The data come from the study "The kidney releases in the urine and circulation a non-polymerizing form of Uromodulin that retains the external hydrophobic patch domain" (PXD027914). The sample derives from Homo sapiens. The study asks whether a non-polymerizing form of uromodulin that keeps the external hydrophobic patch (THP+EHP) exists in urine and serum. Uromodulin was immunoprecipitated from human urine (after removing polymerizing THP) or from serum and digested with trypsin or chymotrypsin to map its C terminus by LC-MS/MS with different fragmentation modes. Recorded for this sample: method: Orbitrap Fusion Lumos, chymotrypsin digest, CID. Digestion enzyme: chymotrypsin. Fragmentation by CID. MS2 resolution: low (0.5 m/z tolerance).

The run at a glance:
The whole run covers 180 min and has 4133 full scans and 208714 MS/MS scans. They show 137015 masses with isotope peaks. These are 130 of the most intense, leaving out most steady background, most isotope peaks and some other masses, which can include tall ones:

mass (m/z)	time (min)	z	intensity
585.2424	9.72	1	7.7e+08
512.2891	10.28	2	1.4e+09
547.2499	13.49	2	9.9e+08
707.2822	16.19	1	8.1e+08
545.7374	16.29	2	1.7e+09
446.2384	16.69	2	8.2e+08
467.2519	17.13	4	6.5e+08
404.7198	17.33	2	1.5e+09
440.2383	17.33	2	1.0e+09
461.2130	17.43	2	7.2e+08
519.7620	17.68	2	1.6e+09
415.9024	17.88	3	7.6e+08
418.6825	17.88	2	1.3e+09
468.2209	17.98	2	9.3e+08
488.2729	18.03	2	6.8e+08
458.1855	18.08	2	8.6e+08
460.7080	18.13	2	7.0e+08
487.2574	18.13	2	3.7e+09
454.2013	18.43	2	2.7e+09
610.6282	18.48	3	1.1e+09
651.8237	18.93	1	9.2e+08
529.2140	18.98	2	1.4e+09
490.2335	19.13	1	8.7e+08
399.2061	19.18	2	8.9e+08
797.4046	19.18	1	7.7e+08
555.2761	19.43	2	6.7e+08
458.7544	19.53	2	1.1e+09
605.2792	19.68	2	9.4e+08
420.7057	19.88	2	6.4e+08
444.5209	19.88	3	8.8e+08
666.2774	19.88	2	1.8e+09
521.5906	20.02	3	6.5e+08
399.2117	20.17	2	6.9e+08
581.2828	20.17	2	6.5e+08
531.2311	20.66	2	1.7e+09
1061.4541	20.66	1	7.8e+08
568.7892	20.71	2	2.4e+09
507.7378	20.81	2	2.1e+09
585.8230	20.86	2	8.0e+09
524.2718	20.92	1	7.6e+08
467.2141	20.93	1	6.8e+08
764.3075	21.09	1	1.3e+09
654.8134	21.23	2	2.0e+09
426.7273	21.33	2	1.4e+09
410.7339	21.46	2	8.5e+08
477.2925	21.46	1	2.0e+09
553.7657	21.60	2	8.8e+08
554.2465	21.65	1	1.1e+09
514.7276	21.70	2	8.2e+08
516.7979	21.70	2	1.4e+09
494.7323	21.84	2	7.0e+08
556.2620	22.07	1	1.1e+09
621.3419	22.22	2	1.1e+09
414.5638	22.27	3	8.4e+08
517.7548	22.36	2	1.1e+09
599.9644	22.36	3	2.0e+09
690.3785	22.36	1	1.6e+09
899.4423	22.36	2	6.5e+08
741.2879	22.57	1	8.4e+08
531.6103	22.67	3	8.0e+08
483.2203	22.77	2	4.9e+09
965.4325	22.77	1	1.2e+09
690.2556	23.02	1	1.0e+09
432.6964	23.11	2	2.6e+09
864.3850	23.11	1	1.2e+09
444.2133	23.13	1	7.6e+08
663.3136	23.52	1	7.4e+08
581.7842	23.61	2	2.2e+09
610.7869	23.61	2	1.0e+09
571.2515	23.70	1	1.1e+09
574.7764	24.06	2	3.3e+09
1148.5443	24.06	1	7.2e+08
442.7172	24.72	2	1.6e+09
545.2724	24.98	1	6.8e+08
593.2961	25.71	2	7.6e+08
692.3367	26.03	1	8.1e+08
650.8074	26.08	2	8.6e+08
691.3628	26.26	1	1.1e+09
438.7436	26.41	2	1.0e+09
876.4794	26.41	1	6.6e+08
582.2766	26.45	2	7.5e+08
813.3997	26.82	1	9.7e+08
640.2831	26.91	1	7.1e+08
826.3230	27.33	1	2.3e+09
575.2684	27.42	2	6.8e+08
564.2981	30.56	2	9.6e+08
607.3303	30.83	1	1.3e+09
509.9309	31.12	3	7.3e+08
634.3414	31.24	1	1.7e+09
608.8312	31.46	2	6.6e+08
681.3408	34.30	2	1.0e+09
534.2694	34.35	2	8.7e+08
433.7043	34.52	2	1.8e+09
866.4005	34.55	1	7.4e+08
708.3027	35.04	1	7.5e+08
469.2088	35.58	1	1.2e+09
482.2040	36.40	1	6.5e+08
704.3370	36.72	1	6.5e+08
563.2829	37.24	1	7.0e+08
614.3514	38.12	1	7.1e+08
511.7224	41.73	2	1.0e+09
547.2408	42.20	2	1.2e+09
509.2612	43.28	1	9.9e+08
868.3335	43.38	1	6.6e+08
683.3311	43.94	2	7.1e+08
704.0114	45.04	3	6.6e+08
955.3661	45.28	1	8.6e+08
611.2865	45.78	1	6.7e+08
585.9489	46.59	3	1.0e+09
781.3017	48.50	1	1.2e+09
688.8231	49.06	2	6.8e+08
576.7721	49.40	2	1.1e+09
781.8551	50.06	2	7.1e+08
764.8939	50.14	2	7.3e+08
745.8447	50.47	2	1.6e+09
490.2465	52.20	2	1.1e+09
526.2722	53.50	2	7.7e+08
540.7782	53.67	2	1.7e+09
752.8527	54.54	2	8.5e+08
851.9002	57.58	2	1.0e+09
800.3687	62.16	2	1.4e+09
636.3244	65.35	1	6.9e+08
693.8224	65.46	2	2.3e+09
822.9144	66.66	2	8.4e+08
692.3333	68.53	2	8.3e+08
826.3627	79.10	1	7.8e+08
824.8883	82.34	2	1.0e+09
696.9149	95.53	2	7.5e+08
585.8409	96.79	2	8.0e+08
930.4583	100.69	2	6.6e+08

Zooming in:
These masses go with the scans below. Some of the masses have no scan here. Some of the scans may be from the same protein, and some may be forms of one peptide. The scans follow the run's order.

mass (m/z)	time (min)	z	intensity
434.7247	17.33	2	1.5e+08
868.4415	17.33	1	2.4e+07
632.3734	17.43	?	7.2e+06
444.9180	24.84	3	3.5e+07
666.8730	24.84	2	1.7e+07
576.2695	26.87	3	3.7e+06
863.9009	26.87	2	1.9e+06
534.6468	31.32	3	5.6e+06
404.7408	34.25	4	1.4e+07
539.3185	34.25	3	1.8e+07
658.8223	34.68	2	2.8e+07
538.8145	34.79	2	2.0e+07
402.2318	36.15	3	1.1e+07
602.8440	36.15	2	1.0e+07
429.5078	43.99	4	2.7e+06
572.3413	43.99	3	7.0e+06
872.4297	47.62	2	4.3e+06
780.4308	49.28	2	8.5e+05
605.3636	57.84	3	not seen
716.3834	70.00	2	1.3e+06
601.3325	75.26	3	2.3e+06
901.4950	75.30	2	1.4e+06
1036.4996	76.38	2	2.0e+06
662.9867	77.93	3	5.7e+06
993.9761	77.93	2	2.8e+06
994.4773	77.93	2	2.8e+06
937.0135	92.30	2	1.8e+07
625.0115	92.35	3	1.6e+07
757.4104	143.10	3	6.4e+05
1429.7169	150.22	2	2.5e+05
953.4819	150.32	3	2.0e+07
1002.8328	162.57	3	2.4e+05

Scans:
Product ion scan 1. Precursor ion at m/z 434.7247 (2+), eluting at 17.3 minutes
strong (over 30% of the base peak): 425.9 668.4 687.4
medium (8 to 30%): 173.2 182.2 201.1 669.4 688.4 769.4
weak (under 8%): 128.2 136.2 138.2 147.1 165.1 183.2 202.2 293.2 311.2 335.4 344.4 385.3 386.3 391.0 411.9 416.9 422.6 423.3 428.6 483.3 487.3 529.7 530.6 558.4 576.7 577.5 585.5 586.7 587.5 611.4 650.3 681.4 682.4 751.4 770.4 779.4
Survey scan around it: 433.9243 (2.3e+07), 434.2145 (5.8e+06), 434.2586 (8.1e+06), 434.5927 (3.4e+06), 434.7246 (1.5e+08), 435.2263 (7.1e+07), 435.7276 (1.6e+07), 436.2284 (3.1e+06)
Peak annotations: y6 = 668.4, p-H2O(2+) = 425.9, b7 = 687.4, b2 = 201.1, y7 = 769.4, y1 = 182.2, a2 = 173.2, b7 iso1 = 688.4, y7 iso1 = 770.4, y7(2+) = 385.3, b6 = 558.4, y2-H2O = 293.2, immonium Y = 136.2, b5 = 487.3, y2 = 311.2
Possible sequences:
1. VTGKTAEY [confident]

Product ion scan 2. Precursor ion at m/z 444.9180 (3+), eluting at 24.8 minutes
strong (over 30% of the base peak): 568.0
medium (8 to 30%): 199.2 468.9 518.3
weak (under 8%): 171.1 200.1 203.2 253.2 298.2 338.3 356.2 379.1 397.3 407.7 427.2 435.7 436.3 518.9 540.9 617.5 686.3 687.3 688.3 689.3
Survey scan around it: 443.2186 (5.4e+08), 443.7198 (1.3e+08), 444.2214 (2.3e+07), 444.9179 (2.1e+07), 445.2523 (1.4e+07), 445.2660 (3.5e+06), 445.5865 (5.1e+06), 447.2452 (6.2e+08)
Peak annotations: y10(2+) = 568.0, y9(2+) = 518.3, y8(2+) = 468.9, b2 = 199.2, a2 = 171.1, y11(2+) = 617.5, b3 = 298.2, b5-H2O = 436.3
Possible sequences:
1. VVVVGRQVNEPH [fairly confident]

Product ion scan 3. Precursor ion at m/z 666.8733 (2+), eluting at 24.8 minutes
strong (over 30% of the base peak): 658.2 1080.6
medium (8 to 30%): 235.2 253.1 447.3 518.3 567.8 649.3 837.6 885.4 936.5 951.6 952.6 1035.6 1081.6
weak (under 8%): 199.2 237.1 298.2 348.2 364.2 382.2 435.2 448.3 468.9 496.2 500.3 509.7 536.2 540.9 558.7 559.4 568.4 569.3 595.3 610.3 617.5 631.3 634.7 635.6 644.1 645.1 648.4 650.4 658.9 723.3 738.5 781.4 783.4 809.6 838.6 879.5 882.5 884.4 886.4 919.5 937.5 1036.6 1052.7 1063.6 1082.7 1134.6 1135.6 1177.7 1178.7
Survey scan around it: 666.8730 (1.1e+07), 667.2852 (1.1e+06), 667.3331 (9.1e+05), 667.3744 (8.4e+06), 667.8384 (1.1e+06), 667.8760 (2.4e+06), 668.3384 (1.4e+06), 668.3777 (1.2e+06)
The same neutral mass as scan 2, at another charge and at about the same time. Shared peaks include that scan's b2, b3, y8(2+), y9(2+), y10(2+) and y11(2+).
Peak annotations: b10 = 1080.6, p-H2O(2+) = 658.2, b10 iso1 = 1081.6, y10(2+) = 567.8, y2 = 253.1, y2-H2O = 235.2, b8 = 837.6, y8 = 936.5, b9 = 951.6, y9(2+) = 518.3, y9 = 1035.6, b9 iso1 = 952.6, y4 = 496.2, y10 = 1134.6, y3-H2O = 364.2, y11(2+) = 617.5, b3 = 298.2, b6 = 610.3, b11 = 1177.7, b7 = 738.5, b8 iso1 = 838.6, y8 iso1 = 937.5, y5 = 595.3, y7 = 879.5, y8(2+) = 468.9, a10 = 1052.7, b10-NH3 = 1063.6, y10 iso1 = 1135.6, a8 = 809.6, y8-NH3 = 919.5, b2 = 199.2, y9 iso1 = 1036.6, y3 = 382.2, y6 = 723.3, b11 iso1 = 1178.7
Possible sequences:
1. VVVVGRQVNEPH [confident]

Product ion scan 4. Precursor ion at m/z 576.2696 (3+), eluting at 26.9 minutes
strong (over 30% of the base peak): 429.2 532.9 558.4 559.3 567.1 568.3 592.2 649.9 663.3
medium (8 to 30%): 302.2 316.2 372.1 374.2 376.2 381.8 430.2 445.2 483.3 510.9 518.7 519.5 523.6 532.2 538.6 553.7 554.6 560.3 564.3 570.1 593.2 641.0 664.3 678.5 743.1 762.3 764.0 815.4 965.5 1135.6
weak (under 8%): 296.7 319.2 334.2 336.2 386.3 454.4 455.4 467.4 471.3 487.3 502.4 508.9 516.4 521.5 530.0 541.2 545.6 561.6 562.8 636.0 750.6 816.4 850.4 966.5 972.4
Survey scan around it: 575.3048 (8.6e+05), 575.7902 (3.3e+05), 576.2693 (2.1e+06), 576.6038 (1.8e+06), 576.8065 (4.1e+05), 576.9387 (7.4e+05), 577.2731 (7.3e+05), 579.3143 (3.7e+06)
Peak annotations: b10(2+) = 532.9, y5 = 592.2, b11(2+) = 568.3, y6 = 663.3, y4 = 429.2, b12(2+) = 649.9, b6 = 558.4, b9(2+) = 483.3, b9 = 965.5, y14(2+) = 764.0, y6 iso1 = 664.3, y5 iso1 = 593.2, b12-H2O(2+) = 641.0, b13(2+) = 678.5, y3 = 372.1, b11 = 1135.6, y7(2+) = 381.8, b14(2+) = 743.1, y7 = 762.3, y4 iso1 = 430.2, y5(2+) = 296.7, b5 = 487.3, b9 iso1 = 966.5, b8 = 850.4, b4 = 386.3
Possible sequences:
1. VTGKTAEYDVAYGESH [confident]

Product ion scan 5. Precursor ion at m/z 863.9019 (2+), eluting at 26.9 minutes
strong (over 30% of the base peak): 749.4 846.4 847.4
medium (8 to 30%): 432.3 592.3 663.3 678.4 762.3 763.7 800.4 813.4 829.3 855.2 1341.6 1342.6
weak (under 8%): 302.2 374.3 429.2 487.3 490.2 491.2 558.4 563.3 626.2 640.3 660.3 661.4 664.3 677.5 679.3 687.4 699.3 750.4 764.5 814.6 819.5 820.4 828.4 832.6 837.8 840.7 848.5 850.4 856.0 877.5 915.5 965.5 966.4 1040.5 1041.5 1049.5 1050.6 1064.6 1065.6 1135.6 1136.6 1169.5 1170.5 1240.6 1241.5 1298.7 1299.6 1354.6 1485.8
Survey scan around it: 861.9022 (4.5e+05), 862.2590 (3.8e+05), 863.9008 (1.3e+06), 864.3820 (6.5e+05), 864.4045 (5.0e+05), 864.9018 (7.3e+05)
Same neutral mass as scan 4, at another charge and at about the same time. Recurring here: scan 4's b9, b11, b13(2+), y4, y5, y6, y7 and y14(2+).
Peak annotations: b13(2+) = 678.4, p-H2O(2+) = 855.2, y6 = 663.3, y14(2+) = 763.7, y12 = 1341.6, y5 = 592.3, y12 iso1 = 1342.6, y7 = 762.3, y9 = 1040.5, b10 = 1064.6, y9 iso1 = 1041.5, y11 = 1240.6, b9 = 965.5, b11 = 1135.6, y11 iso1 = 1241.5, b7 = 687.4, y8 = 877.5, y4 = 429.2, b12 = 1298.7, y10 = 1169.5, b12 iso1 = 1299.6, b11 iso1 = 1136.6, b8 = 850.4, y10 iso1 = 1170.5, y6 iso1 = 664.3, b10 iso1 = 1065.6, b5 = 487.3, b9 iso1 = 966.4, b8-H2O = 832.6, b6 = 558.4
Possible sequences:
1. VTGKTAEYDVAYGESH [confident]

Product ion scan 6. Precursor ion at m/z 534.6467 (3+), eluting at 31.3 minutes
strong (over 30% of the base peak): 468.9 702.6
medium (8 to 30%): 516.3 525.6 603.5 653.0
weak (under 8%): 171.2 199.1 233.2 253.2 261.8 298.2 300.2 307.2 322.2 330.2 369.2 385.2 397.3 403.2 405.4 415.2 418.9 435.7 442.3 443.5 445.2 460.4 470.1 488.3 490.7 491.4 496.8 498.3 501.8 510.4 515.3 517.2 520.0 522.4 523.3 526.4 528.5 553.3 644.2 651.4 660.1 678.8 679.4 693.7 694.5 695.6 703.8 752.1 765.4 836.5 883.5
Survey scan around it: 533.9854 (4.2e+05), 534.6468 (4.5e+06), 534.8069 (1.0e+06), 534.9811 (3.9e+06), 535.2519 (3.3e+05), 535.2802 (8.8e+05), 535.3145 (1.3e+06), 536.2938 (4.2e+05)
Against scan 2, this peptide measures about 269.19 Da heavier. Shared peaks include that scan's b2 and b3. Moved by the same mass, divided by the ion's charge: that scan's y8(2+) to 603.5 (y10(2+) here), y9(2+) to 653.0 (y11(2+) here), y10(2+) to 702.6 (y12(2+) here), y11(2+) to 752.1 (y13(2+) here).
Peak annotations: y12(2+) = 702.6, y12(3+) = 468.9, y11(2+) = 653.0, y10(2+) = 603.5, b2 = 199.1, y4 = 522.4, y13(2+) = 752.1, a2 = 171.2, b3 = 298.2, y13(3+) = 501.8, y6 = 765.4, y8(2+) = 496.8, y4 iso1 = 523.3
Possible sequences:
1. VVVVGRQVNEPHIR [confident]

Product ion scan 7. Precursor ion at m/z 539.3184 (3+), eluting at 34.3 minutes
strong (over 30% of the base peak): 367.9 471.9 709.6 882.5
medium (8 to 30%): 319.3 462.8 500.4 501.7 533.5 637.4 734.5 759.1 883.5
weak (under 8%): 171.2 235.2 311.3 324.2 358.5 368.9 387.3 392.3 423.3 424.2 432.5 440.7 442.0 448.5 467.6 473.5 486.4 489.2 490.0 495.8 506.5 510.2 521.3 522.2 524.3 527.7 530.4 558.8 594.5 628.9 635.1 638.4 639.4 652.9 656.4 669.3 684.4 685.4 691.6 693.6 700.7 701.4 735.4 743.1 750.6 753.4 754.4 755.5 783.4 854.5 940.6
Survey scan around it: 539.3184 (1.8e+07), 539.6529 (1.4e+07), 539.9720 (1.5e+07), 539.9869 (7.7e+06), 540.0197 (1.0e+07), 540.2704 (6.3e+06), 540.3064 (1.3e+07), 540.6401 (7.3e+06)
Peak annotations: y6(2+) = 367.9, y12(2+) = 709.6, b8 = 882.5, y6 = 734.5, p-H2O(3+) = 533.5, y4 = 500.4, y5(2+) = 319.3, y13(2+) = 759.1, y5 = 637.4, b8 iso1 = 883.5, b12(3+) = 462.8, b10(2+) = 558.8, b12-H2O(2+) = 684.4, b7 = 753.4, y3 = 387.3, b8(2+) = 442.0, b6 = 639.4, a2 = 171.2, y5 iso1 = 638.4, b12(2+) = 693.6, b13(2+) = 743.1
Possible sequences:
1. VVGRQVNEPHIRVL [confident]

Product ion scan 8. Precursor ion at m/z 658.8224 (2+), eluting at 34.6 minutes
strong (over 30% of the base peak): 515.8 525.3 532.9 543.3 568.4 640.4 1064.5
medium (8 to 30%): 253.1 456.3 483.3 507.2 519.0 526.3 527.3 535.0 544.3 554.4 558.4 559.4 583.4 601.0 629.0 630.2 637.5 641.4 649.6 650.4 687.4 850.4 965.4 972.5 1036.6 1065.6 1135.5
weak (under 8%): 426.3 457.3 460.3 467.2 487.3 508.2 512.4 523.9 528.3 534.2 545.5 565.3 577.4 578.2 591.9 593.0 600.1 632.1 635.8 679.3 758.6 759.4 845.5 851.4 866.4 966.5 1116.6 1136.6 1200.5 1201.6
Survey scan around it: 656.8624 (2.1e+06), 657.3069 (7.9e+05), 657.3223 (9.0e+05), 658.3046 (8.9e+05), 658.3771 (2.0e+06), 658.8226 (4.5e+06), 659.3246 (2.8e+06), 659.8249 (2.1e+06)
Against scan 4, the neutral mass is about 410.16 Da lighter. The peaks in common include scan 4's b5, b6, b8, b9, b9(2+), b10(2+), b11 and b11(2+). Moved by the same mass: that scan's y6 to 253.1 (y2 here).
Peak annotations: b11(2+) = 568.4, b10 = 1064.5, b10(2+) = 532.9, p-H2O(2+) = 649.6, b11 = 1135.5, y2 = 253.1, b8 = 850.4, b9 = 965.4, b10 iso1 = 1065.6, b7 = 687.4, y5 = 630.2, b9(2+) = 483.3, a10 = 1036.6, b6 = 558.4, y10 = 1116.6, y4 = 467.2, b11 iso1 = 1136.6, y11-NH3 = 1200.5, b9 iso1 = 966.5, y6 = 759.4, y11-NH3 iso1 = 1201.6, b8 iso1 = 851.4, b5 = 487.3
Possible sequences:
1. VTGKTAEYDVAY [confident]

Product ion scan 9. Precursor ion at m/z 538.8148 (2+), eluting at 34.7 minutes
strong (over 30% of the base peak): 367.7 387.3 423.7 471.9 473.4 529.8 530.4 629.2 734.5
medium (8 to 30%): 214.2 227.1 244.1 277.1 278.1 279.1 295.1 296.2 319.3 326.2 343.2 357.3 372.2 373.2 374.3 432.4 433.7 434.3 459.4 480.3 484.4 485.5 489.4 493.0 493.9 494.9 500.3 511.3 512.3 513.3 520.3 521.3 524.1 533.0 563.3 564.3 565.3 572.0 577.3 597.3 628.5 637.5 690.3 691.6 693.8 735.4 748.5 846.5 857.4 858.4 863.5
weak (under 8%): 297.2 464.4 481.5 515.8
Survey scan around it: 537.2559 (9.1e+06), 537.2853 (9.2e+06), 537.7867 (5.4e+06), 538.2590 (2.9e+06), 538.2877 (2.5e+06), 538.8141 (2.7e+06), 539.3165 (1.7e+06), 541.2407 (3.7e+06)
Against scan 7, the neutral mass is about 539.32 Da lighter. Recurring here: scan 7's y3, y4, y5, y5(2+), y6 and y6(2+). Moved by the same mass, divided by the ion's charge: that scan's b7 to 214.2 (b2 here), b8 to 343.2 (b3 here), b13(2+) to 473.4 (b8(2+) here), y13(2+) to 489.4 (y8(2+) here).
Peak annotations: y6 = 734.5, b8(2+) = 473.4, p-H2O(2+) = 529.8, y3 = 387.3, y6(2+) = 367.7, y6 iso1 = 735.4, y8(2+) = 489.4, b6 = 690.3, y7 = 863.5, b3 = 343.2, y4 = 500.3, b2 = 214.2, b3-NH3 = 326.2, y5 = 637.5, b7 = 846.5, b5 = 577.3, y5(2+) = 319.3, y7(2+) = 432.4, b8-H2O(2+) = 464.4
Possible sequences:
1. VNEPHIRVL [confident]

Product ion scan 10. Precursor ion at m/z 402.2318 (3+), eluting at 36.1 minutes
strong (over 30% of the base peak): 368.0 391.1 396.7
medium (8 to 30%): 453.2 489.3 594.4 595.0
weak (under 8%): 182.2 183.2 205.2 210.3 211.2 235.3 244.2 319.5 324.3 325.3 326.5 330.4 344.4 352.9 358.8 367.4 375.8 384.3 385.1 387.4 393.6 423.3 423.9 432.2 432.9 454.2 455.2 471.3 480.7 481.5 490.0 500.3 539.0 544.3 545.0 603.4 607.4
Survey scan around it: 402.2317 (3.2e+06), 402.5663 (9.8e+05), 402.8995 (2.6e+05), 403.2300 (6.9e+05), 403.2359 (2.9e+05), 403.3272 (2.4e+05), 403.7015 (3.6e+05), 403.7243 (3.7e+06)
Against scan 9, the neutral mass is about 128.06 Da heavier. Recurring here: that scan's y4, y5(2+), y6(2+), y7(2+) and y8(2+). Moved by the same mass: scan 9's b3 to 471.3 (b4 here).
Peak annotations: p-H2O(3+) = 396.7, y6(2+) = 368.0, b4-H2O = 453.2, y8(2+) = 489.3, y4 = 500.3, b4 = 471.3, y7(2+) = 432.2, y5(2+) = 319.5
Possible sequences:
1. QVNEPHIRVL [confident]

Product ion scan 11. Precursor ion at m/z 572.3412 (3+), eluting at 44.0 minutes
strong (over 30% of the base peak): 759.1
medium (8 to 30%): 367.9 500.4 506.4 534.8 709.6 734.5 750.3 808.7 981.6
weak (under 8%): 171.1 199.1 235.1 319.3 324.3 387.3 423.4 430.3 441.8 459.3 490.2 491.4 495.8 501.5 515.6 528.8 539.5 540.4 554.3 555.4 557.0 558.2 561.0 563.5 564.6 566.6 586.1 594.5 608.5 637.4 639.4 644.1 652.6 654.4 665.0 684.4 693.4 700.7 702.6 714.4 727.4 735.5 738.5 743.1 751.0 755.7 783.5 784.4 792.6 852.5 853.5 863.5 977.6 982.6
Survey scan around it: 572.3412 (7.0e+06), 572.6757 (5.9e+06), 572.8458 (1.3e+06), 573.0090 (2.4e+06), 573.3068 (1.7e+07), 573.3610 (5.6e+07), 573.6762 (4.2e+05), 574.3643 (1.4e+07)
Compared with scan 7, the neutral mass is about 99.07 Da heavier. The peaks in common include scan 7's y3, y4, y5, y5(2+), y6, y6(2+), y12(2+) and y13(2+). Moved by the same mass, divided by the ion's charge: that scan's b6 to 738.5 (b7 here), b7 to 852.5 (b8 here), b8 to 981.6 (b9 here), b10(2+) to 608.5 (b11(2+) here).
Peak annotations: y13(2+) = 759.1, y6(2+) = 367.9, y12(2+) = 709.6, b9 = 981.6, y6 = 734.5, y13(3+) = 506.4, y4 = 500.4, y13-H2O(2+) or y13-NH3(2+) = 750.3, y14(2+) = 808.7, y5(2+) = 319.3, b14-H2O(2+) = 783.5, b9 iso1 = 982.6, y5 = 637.4, y6 iso1 = 735.5, b11(2+) = 608.5, b2 = 199.1, y3 = 387.3, a2 = 171.1, b7 = 738.5, y4 iso1 = 501.5, b8 = 852.5, y7 = 863.5, y8 = 977.6
Possible sequences:
1. VVVGRQVNEPHIRVL [confident]

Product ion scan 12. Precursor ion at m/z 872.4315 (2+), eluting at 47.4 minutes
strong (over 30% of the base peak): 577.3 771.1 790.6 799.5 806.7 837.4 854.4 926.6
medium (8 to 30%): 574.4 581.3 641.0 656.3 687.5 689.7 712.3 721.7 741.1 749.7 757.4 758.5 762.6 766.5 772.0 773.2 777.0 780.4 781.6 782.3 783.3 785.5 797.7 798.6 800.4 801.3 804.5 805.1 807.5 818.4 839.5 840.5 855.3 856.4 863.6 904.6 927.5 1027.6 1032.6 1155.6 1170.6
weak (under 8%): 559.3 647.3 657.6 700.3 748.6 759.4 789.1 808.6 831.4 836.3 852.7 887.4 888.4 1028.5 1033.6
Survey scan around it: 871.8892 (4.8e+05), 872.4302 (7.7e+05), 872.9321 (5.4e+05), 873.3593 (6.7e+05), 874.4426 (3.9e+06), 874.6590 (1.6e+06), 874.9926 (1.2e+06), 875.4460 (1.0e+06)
Peak annotations: b17(2+) = 799.5, y9 = 926.6, p-H2O(2+) = 863.6, y10 = 1027.6, b9-NH3 = 801.3, y12 = 1155.6, y5 = 574.4, y6 = 687.5, y7 = 758.5, b9 = 818.4, b13 = 1170.6, y9 iso1 = 927.5, b8-NH3 = 700.3, a10 = 887.4, y10 iso1 = 1028.5
Possible sequences:
1. SDGNSQGATPAAIEKAVQ [confident]

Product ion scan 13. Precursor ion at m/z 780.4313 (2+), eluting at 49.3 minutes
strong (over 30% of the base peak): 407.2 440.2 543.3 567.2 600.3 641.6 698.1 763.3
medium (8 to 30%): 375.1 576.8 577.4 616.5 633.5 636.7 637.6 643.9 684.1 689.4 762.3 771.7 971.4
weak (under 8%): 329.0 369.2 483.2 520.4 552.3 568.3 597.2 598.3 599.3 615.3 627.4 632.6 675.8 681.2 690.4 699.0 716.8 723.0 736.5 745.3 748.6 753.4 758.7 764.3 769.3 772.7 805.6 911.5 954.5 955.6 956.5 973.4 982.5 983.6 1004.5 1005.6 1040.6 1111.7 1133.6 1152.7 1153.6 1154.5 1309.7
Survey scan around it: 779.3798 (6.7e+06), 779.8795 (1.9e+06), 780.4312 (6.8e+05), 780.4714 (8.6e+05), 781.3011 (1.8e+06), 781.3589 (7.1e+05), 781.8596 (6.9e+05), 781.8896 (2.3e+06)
Peak annotations: b13(2+) = 698.1, b12(2+) = 641.6, y10(2+) = 567.2, p-H2O(2+) = 771.7, b11(2+) = 576.8, b6 = 627.4, y7 = 805.6, b8 = 911.5, b11 = 1152.7, y10 = 1133.6, b11 iso1 = 1153.6, y9 = 1004.5, b9 = 982.5
Possible sequences:
1. KAVQEAQRAGIEIF [confident]

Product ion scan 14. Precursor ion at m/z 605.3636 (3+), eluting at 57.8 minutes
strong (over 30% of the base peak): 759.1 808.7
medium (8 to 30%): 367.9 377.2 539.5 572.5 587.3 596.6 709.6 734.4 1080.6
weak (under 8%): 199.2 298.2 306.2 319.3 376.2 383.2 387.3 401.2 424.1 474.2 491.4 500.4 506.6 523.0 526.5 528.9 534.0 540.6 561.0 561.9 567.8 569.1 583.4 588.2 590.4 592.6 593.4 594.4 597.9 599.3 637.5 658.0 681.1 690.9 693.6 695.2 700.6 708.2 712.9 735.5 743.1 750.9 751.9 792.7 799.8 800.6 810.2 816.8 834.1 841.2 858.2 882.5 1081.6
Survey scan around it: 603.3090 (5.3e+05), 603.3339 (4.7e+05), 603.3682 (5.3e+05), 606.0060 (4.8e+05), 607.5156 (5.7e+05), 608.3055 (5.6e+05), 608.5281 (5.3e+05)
Against scan 11, the neutral mass is about 99.07 Da heavier. Recurring here: that scan's y3, y4, y5, y6, y6(2+), y12(2+), y13(2+) and y14(2+). Shifted by that mass, divided by the ion's charge: that scan's b9 to 1080.6 (b10 here), b11(2+) to 658.0 (b12(2+) here).
Peak annotations: y14(2+) = 808.7, y13(2+) = 759.1, y12(2+) = 709.6, y6 = 734.4, y6(2+) = 367.9, y15(3+) = 572.5, b10 = 1080.6, y15(2+) = 858.2, y11(2+) = 681.1, y4 = 500.4, b2 = 199.2, y5 = 637.5, b12(2+) = 658.0, y6 iso1 = 735.5, b6-NH3 = 593.4, b10 iso1 = 1081.6, y3 = 387.3, b3 = 298.2
Possible sequences:
1. VVVVGRQVNEPHIRVL [confident]

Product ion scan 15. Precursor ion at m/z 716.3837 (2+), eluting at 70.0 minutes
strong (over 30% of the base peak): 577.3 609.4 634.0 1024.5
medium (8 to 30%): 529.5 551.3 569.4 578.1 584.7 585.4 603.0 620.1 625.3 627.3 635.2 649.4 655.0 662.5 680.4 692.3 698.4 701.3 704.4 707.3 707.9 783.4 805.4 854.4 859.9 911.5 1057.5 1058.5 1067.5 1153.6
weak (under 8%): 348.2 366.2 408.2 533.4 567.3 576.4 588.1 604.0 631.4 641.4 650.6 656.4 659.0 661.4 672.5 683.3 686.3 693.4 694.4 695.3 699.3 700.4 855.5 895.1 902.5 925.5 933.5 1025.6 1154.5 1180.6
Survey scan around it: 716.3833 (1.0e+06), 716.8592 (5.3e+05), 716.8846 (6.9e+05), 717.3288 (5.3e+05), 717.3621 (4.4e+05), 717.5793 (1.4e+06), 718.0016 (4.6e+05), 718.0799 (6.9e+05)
Relative to scan 13, this peptide measures about 128.10 Da lighter. Recurring here: that scan's y7 and y10(2+). Shifted by that mass, divided by the ion's charge: that scan's b8 to 783.4 (b7 here), b9 to 854.4 (b8 here), b11 to 1024.5 (b10 here), b12(2+) to 577.3 (b11(2+) here), b13(2+) to 634.0 (b12(2+) here).
Peak annotations: b12(2+) = 634.0, b11(2+) = 577.3, b10 = 1024.5, p-H2O(2+) = 707.3, b11 = 1153.6, b7 = 783.4, b8 = 854.4, y6 = 649.4, b6 = 627.3, b9 = 911.5, y7 = 805.4, b10 iso1 = 1025.6, y8 = 933.5, y3 = 408.2, y10(2+) = 567.3, b8 iso1 = 855.5, b11 iso1 = 1154.5
Possible sequences:
1. AVQEAQRAGIEIF [confident]

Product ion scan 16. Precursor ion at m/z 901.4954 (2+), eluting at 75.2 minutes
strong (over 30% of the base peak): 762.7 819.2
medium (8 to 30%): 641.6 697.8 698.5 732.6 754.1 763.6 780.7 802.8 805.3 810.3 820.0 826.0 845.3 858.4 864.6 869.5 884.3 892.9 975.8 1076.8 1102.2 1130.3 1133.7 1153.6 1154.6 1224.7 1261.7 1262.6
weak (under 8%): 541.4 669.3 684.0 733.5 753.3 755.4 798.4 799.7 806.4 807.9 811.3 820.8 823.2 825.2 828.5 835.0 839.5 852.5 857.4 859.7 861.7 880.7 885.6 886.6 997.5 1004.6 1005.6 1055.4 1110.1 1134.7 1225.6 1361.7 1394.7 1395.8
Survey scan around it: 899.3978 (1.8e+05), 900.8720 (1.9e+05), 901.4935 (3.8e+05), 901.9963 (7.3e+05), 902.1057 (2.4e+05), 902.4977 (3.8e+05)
Against scan 13, the neutral mass is about 242.13 Da heavier. Shared peaks include scan 13's y7, y9 and y10. Moved by the same mass, divided by the ion's charge: scan 13's b6 to 869.5 (b8 here), b8 to 1153.6 (b10 here), b9 to 1224.7 (b11 here), b11 to 1394.7 (b13 here), b12(2+) to 762.7 (b14(2+) here).
Peak annotations: b15(2+) = 819.2, b14(2+) = 762.7, y7 = 805.3, y14(2+) = 780.7, y10 = 1133.7, b12(2+) = 641.6, y11 = 1261.7, b8 = 869.5, b10 = 1153.6, b11 = 1224.7, y11 iso1 = 1262.6, y9 = 1004.6, y7 iso1 = 806.4, b8-NH3 = 852.5, b11 iso1 = 1225.6, y10 iso1 = 1134.7, b13 = 1394.7, b13 iso1 = 1395.8, b9 = 997.5, b6 = 669.3, b7 = 798.4, b5 = 541.4
Possible sequences:
1. IEKAVQEAQRAGIEIF [confident]

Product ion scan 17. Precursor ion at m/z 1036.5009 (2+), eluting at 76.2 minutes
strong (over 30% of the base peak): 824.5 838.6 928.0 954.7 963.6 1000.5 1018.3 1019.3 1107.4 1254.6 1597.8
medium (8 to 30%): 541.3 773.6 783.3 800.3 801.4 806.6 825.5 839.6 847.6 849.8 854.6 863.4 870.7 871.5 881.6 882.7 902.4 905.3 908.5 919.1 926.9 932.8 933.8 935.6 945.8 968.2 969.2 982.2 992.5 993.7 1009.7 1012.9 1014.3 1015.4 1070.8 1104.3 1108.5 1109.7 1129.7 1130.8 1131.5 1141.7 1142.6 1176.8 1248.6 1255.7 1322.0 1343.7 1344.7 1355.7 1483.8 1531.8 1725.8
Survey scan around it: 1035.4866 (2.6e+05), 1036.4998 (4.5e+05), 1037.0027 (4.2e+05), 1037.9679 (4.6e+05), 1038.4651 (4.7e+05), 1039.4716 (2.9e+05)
Relative to scan 12, this peptide measures about 328.14 Da heavier. Shifted by that mass, divided by the ion's charge: that scan's b17(2+) to 963.6 (b20(2+) here), y5 to 902.4 (y8 here), y6 to 1015.4 (y9 here), y9 to 1254.6 (y12 here), y10 to 1355.7 (y13 here).
Peak annotations: y12 = 1254.6, b20(2+) = 963.6, b17 = 1597.8, b19(2+) = 928.0, y9 = 1015.4, y13 = 1355.7, y7 = 773.6, y8 = 902.4, b9-H2O = 800.3, y19(2+) = 935.6, y16(2+) = 806.6, y12 iso1 = 1255.7, b18 = 1725.8, y17(2+) = 849.8, y15 = 1483.8
Possible sequences:
1. SDGNSQGATPAAIEKAVQEAQ [confident]

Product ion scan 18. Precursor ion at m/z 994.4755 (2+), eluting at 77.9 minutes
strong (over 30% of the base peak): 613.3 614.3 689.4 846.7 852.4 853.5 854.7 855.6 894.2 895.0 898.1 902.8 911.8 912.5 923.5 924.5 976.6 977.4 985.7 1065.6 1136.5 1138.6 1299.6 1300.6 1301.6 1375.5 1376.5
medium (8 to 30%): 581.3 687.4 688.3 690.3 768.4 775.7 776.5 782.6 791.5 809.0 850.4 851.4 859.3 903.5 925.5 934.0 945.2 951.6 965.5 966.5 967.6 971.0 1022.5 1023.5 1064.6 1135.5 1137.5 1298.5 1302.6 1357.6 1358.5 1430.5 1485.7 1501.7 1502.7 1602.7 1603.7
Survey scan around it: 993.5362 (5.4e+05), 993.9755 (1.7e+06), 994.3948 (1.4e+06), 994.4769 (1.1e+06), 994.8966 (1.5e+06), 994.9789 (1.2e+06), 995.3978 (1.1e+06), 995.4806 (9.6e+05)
Peak annotations: y8 = 923.5, y16(2+) = 894.2, y7 = 852.4, y6 = 689.4, y11 = 1300.6, b7 = 687.4, b9 = 965.5, b11 = 1135.5, y9 = 1022.5, b10 = 1064.6, b12 = 1298.5, b8 = 850.4
Possible sequences:
1. VTGKTAEYDVAYGESHLF at M+1 [confident]

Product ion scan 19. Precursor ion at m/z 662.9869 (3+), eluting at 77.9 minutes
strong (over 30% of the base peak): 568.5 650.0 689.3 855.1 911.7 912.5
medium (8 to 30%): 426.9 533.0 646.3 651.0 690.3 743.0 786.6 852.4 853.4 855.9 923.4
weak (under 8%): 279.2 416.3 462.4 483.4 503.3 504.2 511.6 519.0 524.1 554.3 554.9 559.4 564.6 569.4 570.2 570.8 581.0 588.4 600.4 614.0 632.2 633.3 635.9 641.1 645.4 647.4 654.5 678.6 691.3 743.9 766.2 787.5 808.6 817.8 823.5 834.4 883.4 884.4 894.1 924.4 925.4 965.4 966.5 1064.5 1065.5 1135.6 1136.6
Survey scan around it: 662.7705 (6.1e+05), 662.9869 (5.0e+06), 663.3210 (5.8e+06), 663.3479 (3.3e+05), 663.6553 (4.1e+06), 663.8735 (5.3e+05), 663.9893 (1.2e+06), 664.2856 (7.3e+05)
Compared with scan 5, the neutral mass is about 260.15 Da heavier. Recurring here: scan 5's b9, b10 and b11. Moved by the same mass, divided by the ion's charge: that scan's y4 to 689.3 (y6 here), y5 to 852.4 (y7 here), y6 to 923.4 (y8 here), y14(2+) to 894.1 (y16(2+) here).
Peak annotations: b17(2+) = 911.7, b16(2+) = 855.1, y6 = 689.3, b12(2+) = 650.0, b11(2+) = 568.5, y7 = 852.4, b10(2+) = 533.0, y6 iso1 = 690.3, y7 iso1 = 853.4, y8 = 923.4, b15(2+) = 786.6, b14(2+) = 743.0, y7(2+) = 426.9, b11 = 1135.6, y5 = 632.2, y8 iso1 = 924.4, y4 = 503.3, b9 = 965.4, y3 = 416.3, b9(2+) = 483.4, b11 iso1 = 1136.6, y2 = 279.2, b10 = 1064.5, b9 iso1 = 966.5, y16(2+) = 894.1, y5 iso1 = 633.3, y4 iso1 = 504.2, y7-H2O = 834.4, b10 iso1 = 1065.5
Possible sequences:
1. VTGKTAEYDVAYGESHLF [confident]

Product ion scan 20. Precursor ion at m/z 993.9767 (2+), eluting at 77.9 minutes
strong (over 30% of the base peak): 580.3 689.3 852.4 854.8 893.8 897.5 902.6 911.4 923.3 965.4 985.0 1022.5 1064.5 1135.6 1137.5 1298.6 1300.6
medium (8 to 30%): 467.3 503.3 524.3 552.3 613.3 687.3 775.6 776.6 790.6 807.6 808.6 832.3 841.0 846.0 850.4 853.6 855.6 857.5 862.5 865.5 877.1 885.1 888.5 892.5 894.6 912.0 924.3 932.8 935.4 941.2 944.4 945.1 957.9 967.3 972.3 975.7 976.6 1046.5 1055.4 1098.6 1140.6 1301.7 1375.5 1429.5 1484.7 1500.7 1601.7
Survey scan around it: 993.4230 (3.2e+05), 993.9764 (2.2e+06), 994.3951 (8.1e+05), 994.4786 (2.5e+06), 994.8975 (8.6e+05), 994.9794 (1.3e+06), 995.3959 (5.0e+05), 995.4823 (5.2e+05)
Same neutral mass as scan 19, at another charge and at about the same time. Recurring here: scan 19's b11, b16(2+), b17(2+), y4, y6, y7, y8 and y16(2+).
Peak annotations: b17(2+) = 911.4, y8 = 923.3, b16(2+) = 854.8, y11 = 1300.6, y7 = 852.4, b9 = 965.4, y16(2+) = 893.8, y9 = 1022.5, b11 = 1135.6, b12 = 1298.6, b10 = 1064.5, y6 = 689.3, p-H2O(2+) = 985.0, y10 = 1137.5, y14 = 1601.7, b7 = 687.3, b14 = 1484.7, y13 = 1500.7, y12 = 1429.5, b8 = 850.4, y17(2+) = 944.4, y11 iso1 = 1301.7, y15(2+) = 865.5, y8 iso1 = 924.3, b10-H2O = 1046.5, y4 = 503.3
Possible sequences:
1. VTGKTAEYDVAYGESHLF [confident]

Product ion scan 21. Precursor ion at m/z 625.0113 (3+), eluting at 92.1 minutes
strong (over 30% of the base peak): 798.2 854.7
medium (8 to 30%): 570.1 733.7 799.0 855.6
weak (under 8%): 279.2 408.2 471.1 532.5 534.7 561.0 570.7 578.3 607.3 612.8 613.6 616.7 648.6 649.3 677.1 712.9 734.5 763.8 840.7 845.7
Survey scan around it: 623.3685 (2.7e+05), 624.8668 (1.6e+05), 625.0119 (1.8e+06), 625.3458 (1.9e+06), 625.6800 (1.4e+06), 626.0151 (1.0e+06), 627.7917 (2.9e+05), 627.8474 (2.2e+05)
Relative to scan 16, the neutral mass is about 71.04 Da heavier. Shifted by that mass, divided by the ion's charge: that scan's b12(2+) to 677.1 (b13(2+) here), b14(2+) to 798.2 (b15(2+) here), b15(2+) to 854.7 (b16(2+) here).
Peak annotations: b16(2+) = 854.7, b15(2+) = 798.2, b14(2+) = 733.7, b16(3+) = 570.1, y3 = 408.2, b11(2+) = 612.8, b12(2+) = 648.6, b13(2+) = 677.1, y2 = 279.2
Possible sequences:
1. AIEKAVQEAQRAGIEIF [confident]

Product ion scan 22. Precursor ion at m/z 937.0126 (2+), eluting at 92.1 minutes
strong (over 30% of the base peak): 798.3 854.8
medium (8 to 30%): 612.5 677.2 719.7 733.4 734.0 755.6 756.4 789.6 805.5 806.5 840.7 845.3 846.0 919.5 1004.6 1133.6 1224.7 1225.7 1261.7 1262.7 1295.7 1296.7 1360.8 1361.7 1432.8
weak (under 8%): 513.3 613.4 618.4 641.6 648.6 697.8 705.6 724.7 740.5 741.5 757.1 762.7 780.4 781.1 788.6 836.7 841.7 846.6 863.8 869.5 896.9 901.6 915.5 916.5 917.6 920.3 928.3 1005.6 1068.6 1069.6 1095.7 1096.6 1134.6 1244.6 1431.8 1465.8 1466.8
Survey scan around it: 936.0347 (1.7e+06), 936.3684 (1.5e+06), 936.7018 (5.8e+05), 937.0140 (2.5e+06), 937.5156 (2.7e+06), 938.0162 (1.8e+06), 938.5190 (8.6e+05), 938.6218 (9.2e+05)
The same neutral mass as scan 21, in a different charge state and at about the same time. Shared peaks include scan 21's b14(2+), b15(2+) and b16(2+).
Peak annotations: b16(2+) = 854.8, b15(2+) = 798.3, b14(2+) = 733.4, b11 = 1224.7, y7 = 805.5, y11 = 1261.7, y9 = 1004.6, y11 iso1 = 1262.7, b12 = 1295.7, y10 = 1133.6, b11 iso1 = 1225.7, y12 = 1360.8, b6 = 612.5, b12 iso1 = 1296.7, y13 = 1431.8, y10 iso1 = 1134.6, y9 iso1 = 1005.6, y8-NH3 = 916.5, b8 = 869.5, b10 = 1068.6, y16(2+) = 901.6, b7 = 740.5, y11-NH3 = 1244.6, y8-H2O = 915.5, b5 = 513.3, b10 iso1 = 1069.6, y8-NH3 iso1 = 917.6, b14 = 1465.8, b14 iso1 = 1466.8
Possible sequences:
1. AIEKAVQEAQRAGIEIF [confident]

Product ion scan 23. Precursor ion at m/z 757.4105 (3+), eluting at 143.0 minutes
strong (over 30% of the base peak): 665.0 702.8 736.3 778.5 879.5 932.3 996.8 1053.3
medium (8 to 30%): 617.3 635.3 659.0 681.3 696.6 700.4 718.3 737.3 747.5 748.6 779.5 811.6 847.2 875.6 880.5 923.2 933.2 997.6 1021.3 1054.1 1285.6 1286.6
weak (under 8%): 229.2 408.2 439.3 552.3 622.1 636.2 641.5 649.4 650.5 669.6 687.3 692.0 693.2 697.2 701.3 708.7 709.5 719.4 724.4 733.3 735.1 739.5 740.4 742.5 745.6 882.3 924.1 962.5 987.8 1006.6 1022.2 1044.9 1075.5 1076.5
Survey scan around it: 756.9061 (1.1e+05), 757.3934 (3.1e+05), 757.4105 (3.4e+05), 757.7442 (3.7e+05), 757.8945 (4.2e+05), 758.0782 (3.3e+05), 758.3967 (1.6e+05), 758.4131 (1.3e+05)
Against scan 21, the neutral mass is about 397.20 Da heavier. Shared peaks include scan 21's y3. Moved by the same mass, divided by the ion's charge: scan 21's b11(2+) to 811.6 (b16(2+) here), b12(2+) to 847.2 (b17(2+) here), b13(2+) to 875.6 (b18(2+) here), b14(2+) to 932.3 (b19(2+) here), b15(2+) to 996.8 (b20(2+) here).
Peak annotations: b20(2+) = 996.8, b19(2+) = 932.3, b21(2+) = 1053.3, b21(3+) = 702.8, b20(3+) = 665.0, b16(2+) = 811.6, b17(2+) = 847.2, b18(2+) = 875.6, y19(3+) or y12(2+) = 681.3, b19-H2O(2+) = 923.2, y19(2+) = 1021.3, b14(2+) = 669.6, y3 = 408.2, y6 = 649.4, b15(2+) = 733.3, b15-H2O(2+) = 724.4
Possible sequences:
1. GATPAAIEKAVQEAQRAGIEIF [fairly confident]

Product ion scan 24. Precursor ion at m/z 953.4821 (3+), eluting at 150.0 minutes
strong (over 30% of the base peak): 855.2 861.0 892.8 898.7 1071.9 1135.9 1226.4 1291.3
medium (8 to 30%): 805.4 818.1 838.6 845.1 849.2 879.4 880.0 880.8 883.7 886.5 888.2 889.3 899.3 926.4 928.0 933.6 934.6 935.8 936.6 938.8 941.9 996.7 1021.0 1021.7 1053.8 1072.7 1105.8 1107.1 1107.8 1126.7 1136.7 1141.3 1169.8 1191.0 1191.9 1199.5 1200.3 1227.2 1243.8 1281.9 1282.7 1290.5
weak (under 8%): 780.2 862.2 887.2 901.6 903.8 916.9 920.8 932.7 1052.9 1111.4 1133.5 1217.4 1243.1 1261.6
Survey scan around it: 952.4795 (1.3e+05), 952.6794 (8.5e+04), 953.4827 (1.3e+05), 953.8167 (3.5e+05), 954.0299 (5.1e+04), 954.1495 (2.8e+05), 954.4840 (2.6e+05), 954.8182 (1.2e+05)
Relative to scan 23, the neutral mass is about 588.21 Da heavier. Shared peaks include that scan's y19(2+). Moved by the same mass, divided by the ion's charge: scan 23's b16(2+) to 1105.8 (b22(2+) here), b17(2+) to 1141.3 (b23(2+) here), b18(2+) to 1169.8 (b24(2+) here), b19(2+) to 1226.4 (b25(2+) here), b20(3+) to 861.0 (b26(3+) here).
Peak annotations: y22(2+) = 1135.9, b26(3+) = 861.0, b27(3+) = 898.7, b25(2+) = 1226.4, y20(2+) = 1071.9, b23(2+) = 1141.3, b22(2+) = 1105.8, y19(2+) = 1021.0, b24(2+) = 1169.8, y8 = 933.6, y7 = 805.4, y15(2+) = 845.1, b19(2+) or y17-H2O(2+) = 928.0, y24(2+) = 1243.1, y10 = 1133.5, y16(2+) = 901.6, y11 = 1261.6
Possible sequences:
1. SDGNSQGATPAAIEKAVQEAQRAGIEIF [confident]

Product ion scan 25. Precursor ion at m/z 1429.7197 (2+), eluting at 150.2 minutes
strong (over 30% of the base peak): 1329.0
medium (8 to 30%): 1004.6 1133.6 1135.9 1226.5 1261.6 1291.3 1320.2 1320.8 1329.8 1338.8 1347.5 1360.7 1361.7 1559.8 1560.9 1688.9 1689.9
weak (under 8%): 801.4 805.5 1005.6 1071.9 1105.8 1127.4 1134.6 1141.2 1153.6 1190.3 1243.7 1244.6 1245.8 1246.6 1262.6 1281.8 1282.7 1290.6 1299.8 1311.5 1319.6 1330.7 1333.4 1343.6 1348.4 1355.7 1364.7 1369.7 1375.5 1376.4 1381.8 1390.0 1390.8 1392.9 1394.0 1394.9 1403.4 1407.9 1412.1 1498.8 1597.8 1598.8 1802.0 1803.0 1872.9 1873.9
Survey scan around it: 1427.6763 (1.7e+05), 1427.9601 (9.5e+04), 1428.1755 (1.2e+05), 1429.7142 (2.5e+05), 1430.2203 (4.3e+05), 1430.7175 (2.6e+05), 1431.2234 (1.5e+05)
Same neutral mass as scan 24, in a different charge state and at about the same time. Recurring here: scan 24's b25(2+), y7, y10, y11 and y22(2+).
Peak annotations: y26(2+) = 1329.0, b27(2+) = 1347.5, y25-H2O(2+) = 1291.3, y9 = 1004.6, y12 = 1360.7, y15 = 1688.9, y14 iso1 = 1560.9, y11 = 1261.6, y15 iso1 = 1689.9, y14 = 1559.8, b25(2+) = 1226.5, y12 iso1 = 1361.7, y22(2+) = 1135.9, y10 = 1133.6, y11-NH3 = 1244.6, y17 iso1 = 1873.9, y11-H2O = 1243.7, y16 iso1 = 1803.0, y11-NH3 iso1 = 1245.8, y11 iso1 = 1262.6, y9 iso1 = 1005.6, b13-NH3 = 1153.6, b17 iso1 = 1598.8, y7 = 805.5, y17 = 1872.9, y16 = 1802.0, b17 = 1597.8, b16 = 1498.8, b9-NH3 = 801.4, y12-NH3 = 1343.6, y10 iso1 = 1134.6
Possible sequences:
1. SDGNSQGATPAAIEKAVQEAQRAGIEIF [confident]

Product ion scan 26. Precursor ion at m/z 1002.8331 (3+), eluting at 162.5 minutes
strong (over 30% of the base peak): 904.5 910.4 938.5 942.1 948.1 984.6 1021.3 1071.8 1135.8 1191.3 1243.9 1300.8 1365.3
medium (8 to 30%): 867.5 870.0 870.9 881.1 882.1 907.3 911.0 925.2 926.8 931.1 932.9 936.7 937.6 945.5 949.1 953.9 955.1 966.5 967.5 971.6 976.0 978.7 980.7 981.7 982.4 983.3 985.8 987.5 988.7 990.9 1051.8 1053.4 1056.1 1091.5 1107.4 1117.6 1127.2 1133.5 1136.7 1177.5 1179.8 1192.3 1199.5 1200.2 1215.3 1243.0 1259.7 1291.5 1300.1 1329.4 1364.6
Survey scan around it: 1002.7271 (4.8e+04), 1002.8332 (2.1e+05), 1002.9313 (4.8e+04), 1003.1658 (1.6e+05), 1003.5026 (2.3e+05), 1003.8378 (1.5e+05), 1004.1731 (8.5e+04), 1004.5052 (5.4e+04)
Compared with scan 25, this peptide measures about 148.05 Da heavier. Shared peaks include that scan's y10, y22(2+) and y26(2+). Shifted by that mass, divided by the ion's charge: scan 25's b25(2+) to 1300.1 (b26(2+) here).
Peak annotations: b27(3+) = 910.4, y22(2+) = 1135.8, y25(2+) = 1300.8, b25(2+) = 1243.9, y20(2+) = 1071.8, y19(2+) = 1021.3, y21(2+) = 1107.4, b23(2+) = 1179.8, b24(2+) = 1215.3, b26(2+) = 1300.1, b10 = 966.5, y10 = 1133.5, y26(2+) = 1329.4
Possible sequences:
1. FSDGN(deam)SQGATPAAIEKAVQEAQRAGIEIF [leaning]
2. FSDGNSQ(deam)GATPAAIEKAVQEAQRAGIEIF [doubtful]
Localization is not certain.

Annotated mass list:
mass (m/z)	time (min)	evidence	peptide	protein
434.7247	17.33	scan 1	VTGKTAEY	COL6A1
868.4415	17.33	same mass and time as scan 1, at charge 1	VTGKTAEY	COL6A1
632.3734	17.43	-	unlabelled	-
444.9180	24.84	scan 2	VVVVGRQVNEPH	COL6A1
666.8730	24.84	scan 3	VVVVGRQVNEPH	COL6A1
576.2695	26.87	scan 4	VTGKTAEYDVAYGESH	COL6A1
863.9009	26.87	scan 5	VTGKTAEYDVAYGESH	COL6A1
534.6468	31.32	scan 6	VVVVGRQVNEPHIR	COL6A1
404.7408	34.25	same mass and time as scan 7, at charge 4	VVGRQVNEPHIRVL	COL6A1
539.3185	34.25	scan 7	VVGRQVNEPHIRVL	COL6A1
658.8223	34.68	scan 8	VTGKTAEYDVAY	COL6A1
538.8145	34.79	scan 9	VNEPHIRVL	COL6A1
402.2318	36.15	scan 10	QVNEPHIRVL	COL6A1
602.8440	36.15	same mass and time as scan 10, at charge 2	QVNEPHIRVL	COL6A1
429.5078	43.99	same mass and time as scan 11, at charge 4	VVVGRQVNEPHIRVL	COL6A1
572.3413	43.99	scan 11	VVVGRQVNEPHIRVL	COL6A1
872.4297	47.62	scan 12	SDGNSQGATPAAIEKAVQ	COL6A1
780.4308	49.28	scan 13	KAVQEAQRAGIEIF	COL6A1
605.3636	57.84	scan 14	VVVVGRQVNEPHIRVL	COL6A1
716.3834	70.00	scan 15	AVQEAQRAGIEIF	COL6A1
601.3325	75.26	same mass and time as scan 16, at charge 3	IEKAVQEAQRAGIEIF	COL6A1
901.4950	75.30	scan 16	IEKAVQEAQRAGIEIF	COL6A1
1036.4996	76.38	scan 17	SDGNSQGATPAAIEKAVQEAQ	COL6A1
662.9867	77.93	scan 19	VTGKTAEYDVAYGESHLF	COL6A1
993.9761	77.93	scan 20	VTGKTAEYDVAYGESHLF	COL6A1
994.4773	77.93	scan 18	VTGKTAEYDVAYGESHLF at M+1	COL6A1
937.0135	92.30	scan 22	AIEKAVQEAQRAGIEIF	COL6A1
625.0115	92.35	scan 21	AIEKAVQEAQRAGIEIF	COL6A1
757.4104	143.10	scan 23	GATPAAIEKAVQEAQRAGIEIF	COL6A1
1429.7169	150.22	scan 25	SDGNSQGATPAAIEKAVQEAQRAGIEIF	COL6A1
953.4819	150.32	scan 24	SDGNSQGATPAAIEKAVQEAQRAGIEIF	COL6A1
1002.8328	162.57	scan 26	FSDGN(deam)SQGATPAAIEKAVQEAQRAGIEIF (site uncertain)	COL6A1

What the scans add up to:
- Scans 1, 2, 3, 4, 5, 6, 7, 8, 9, 10, 11, 12, 13, 14, 15, 16, 17, 18, 19, 20, 21, 22, 23, 24, 25 and 26: 20 peptides of Collagen alpha-1(VI) chain (COL6A1, P12109). These scans cover residues 942-1004 of its 1028 residues.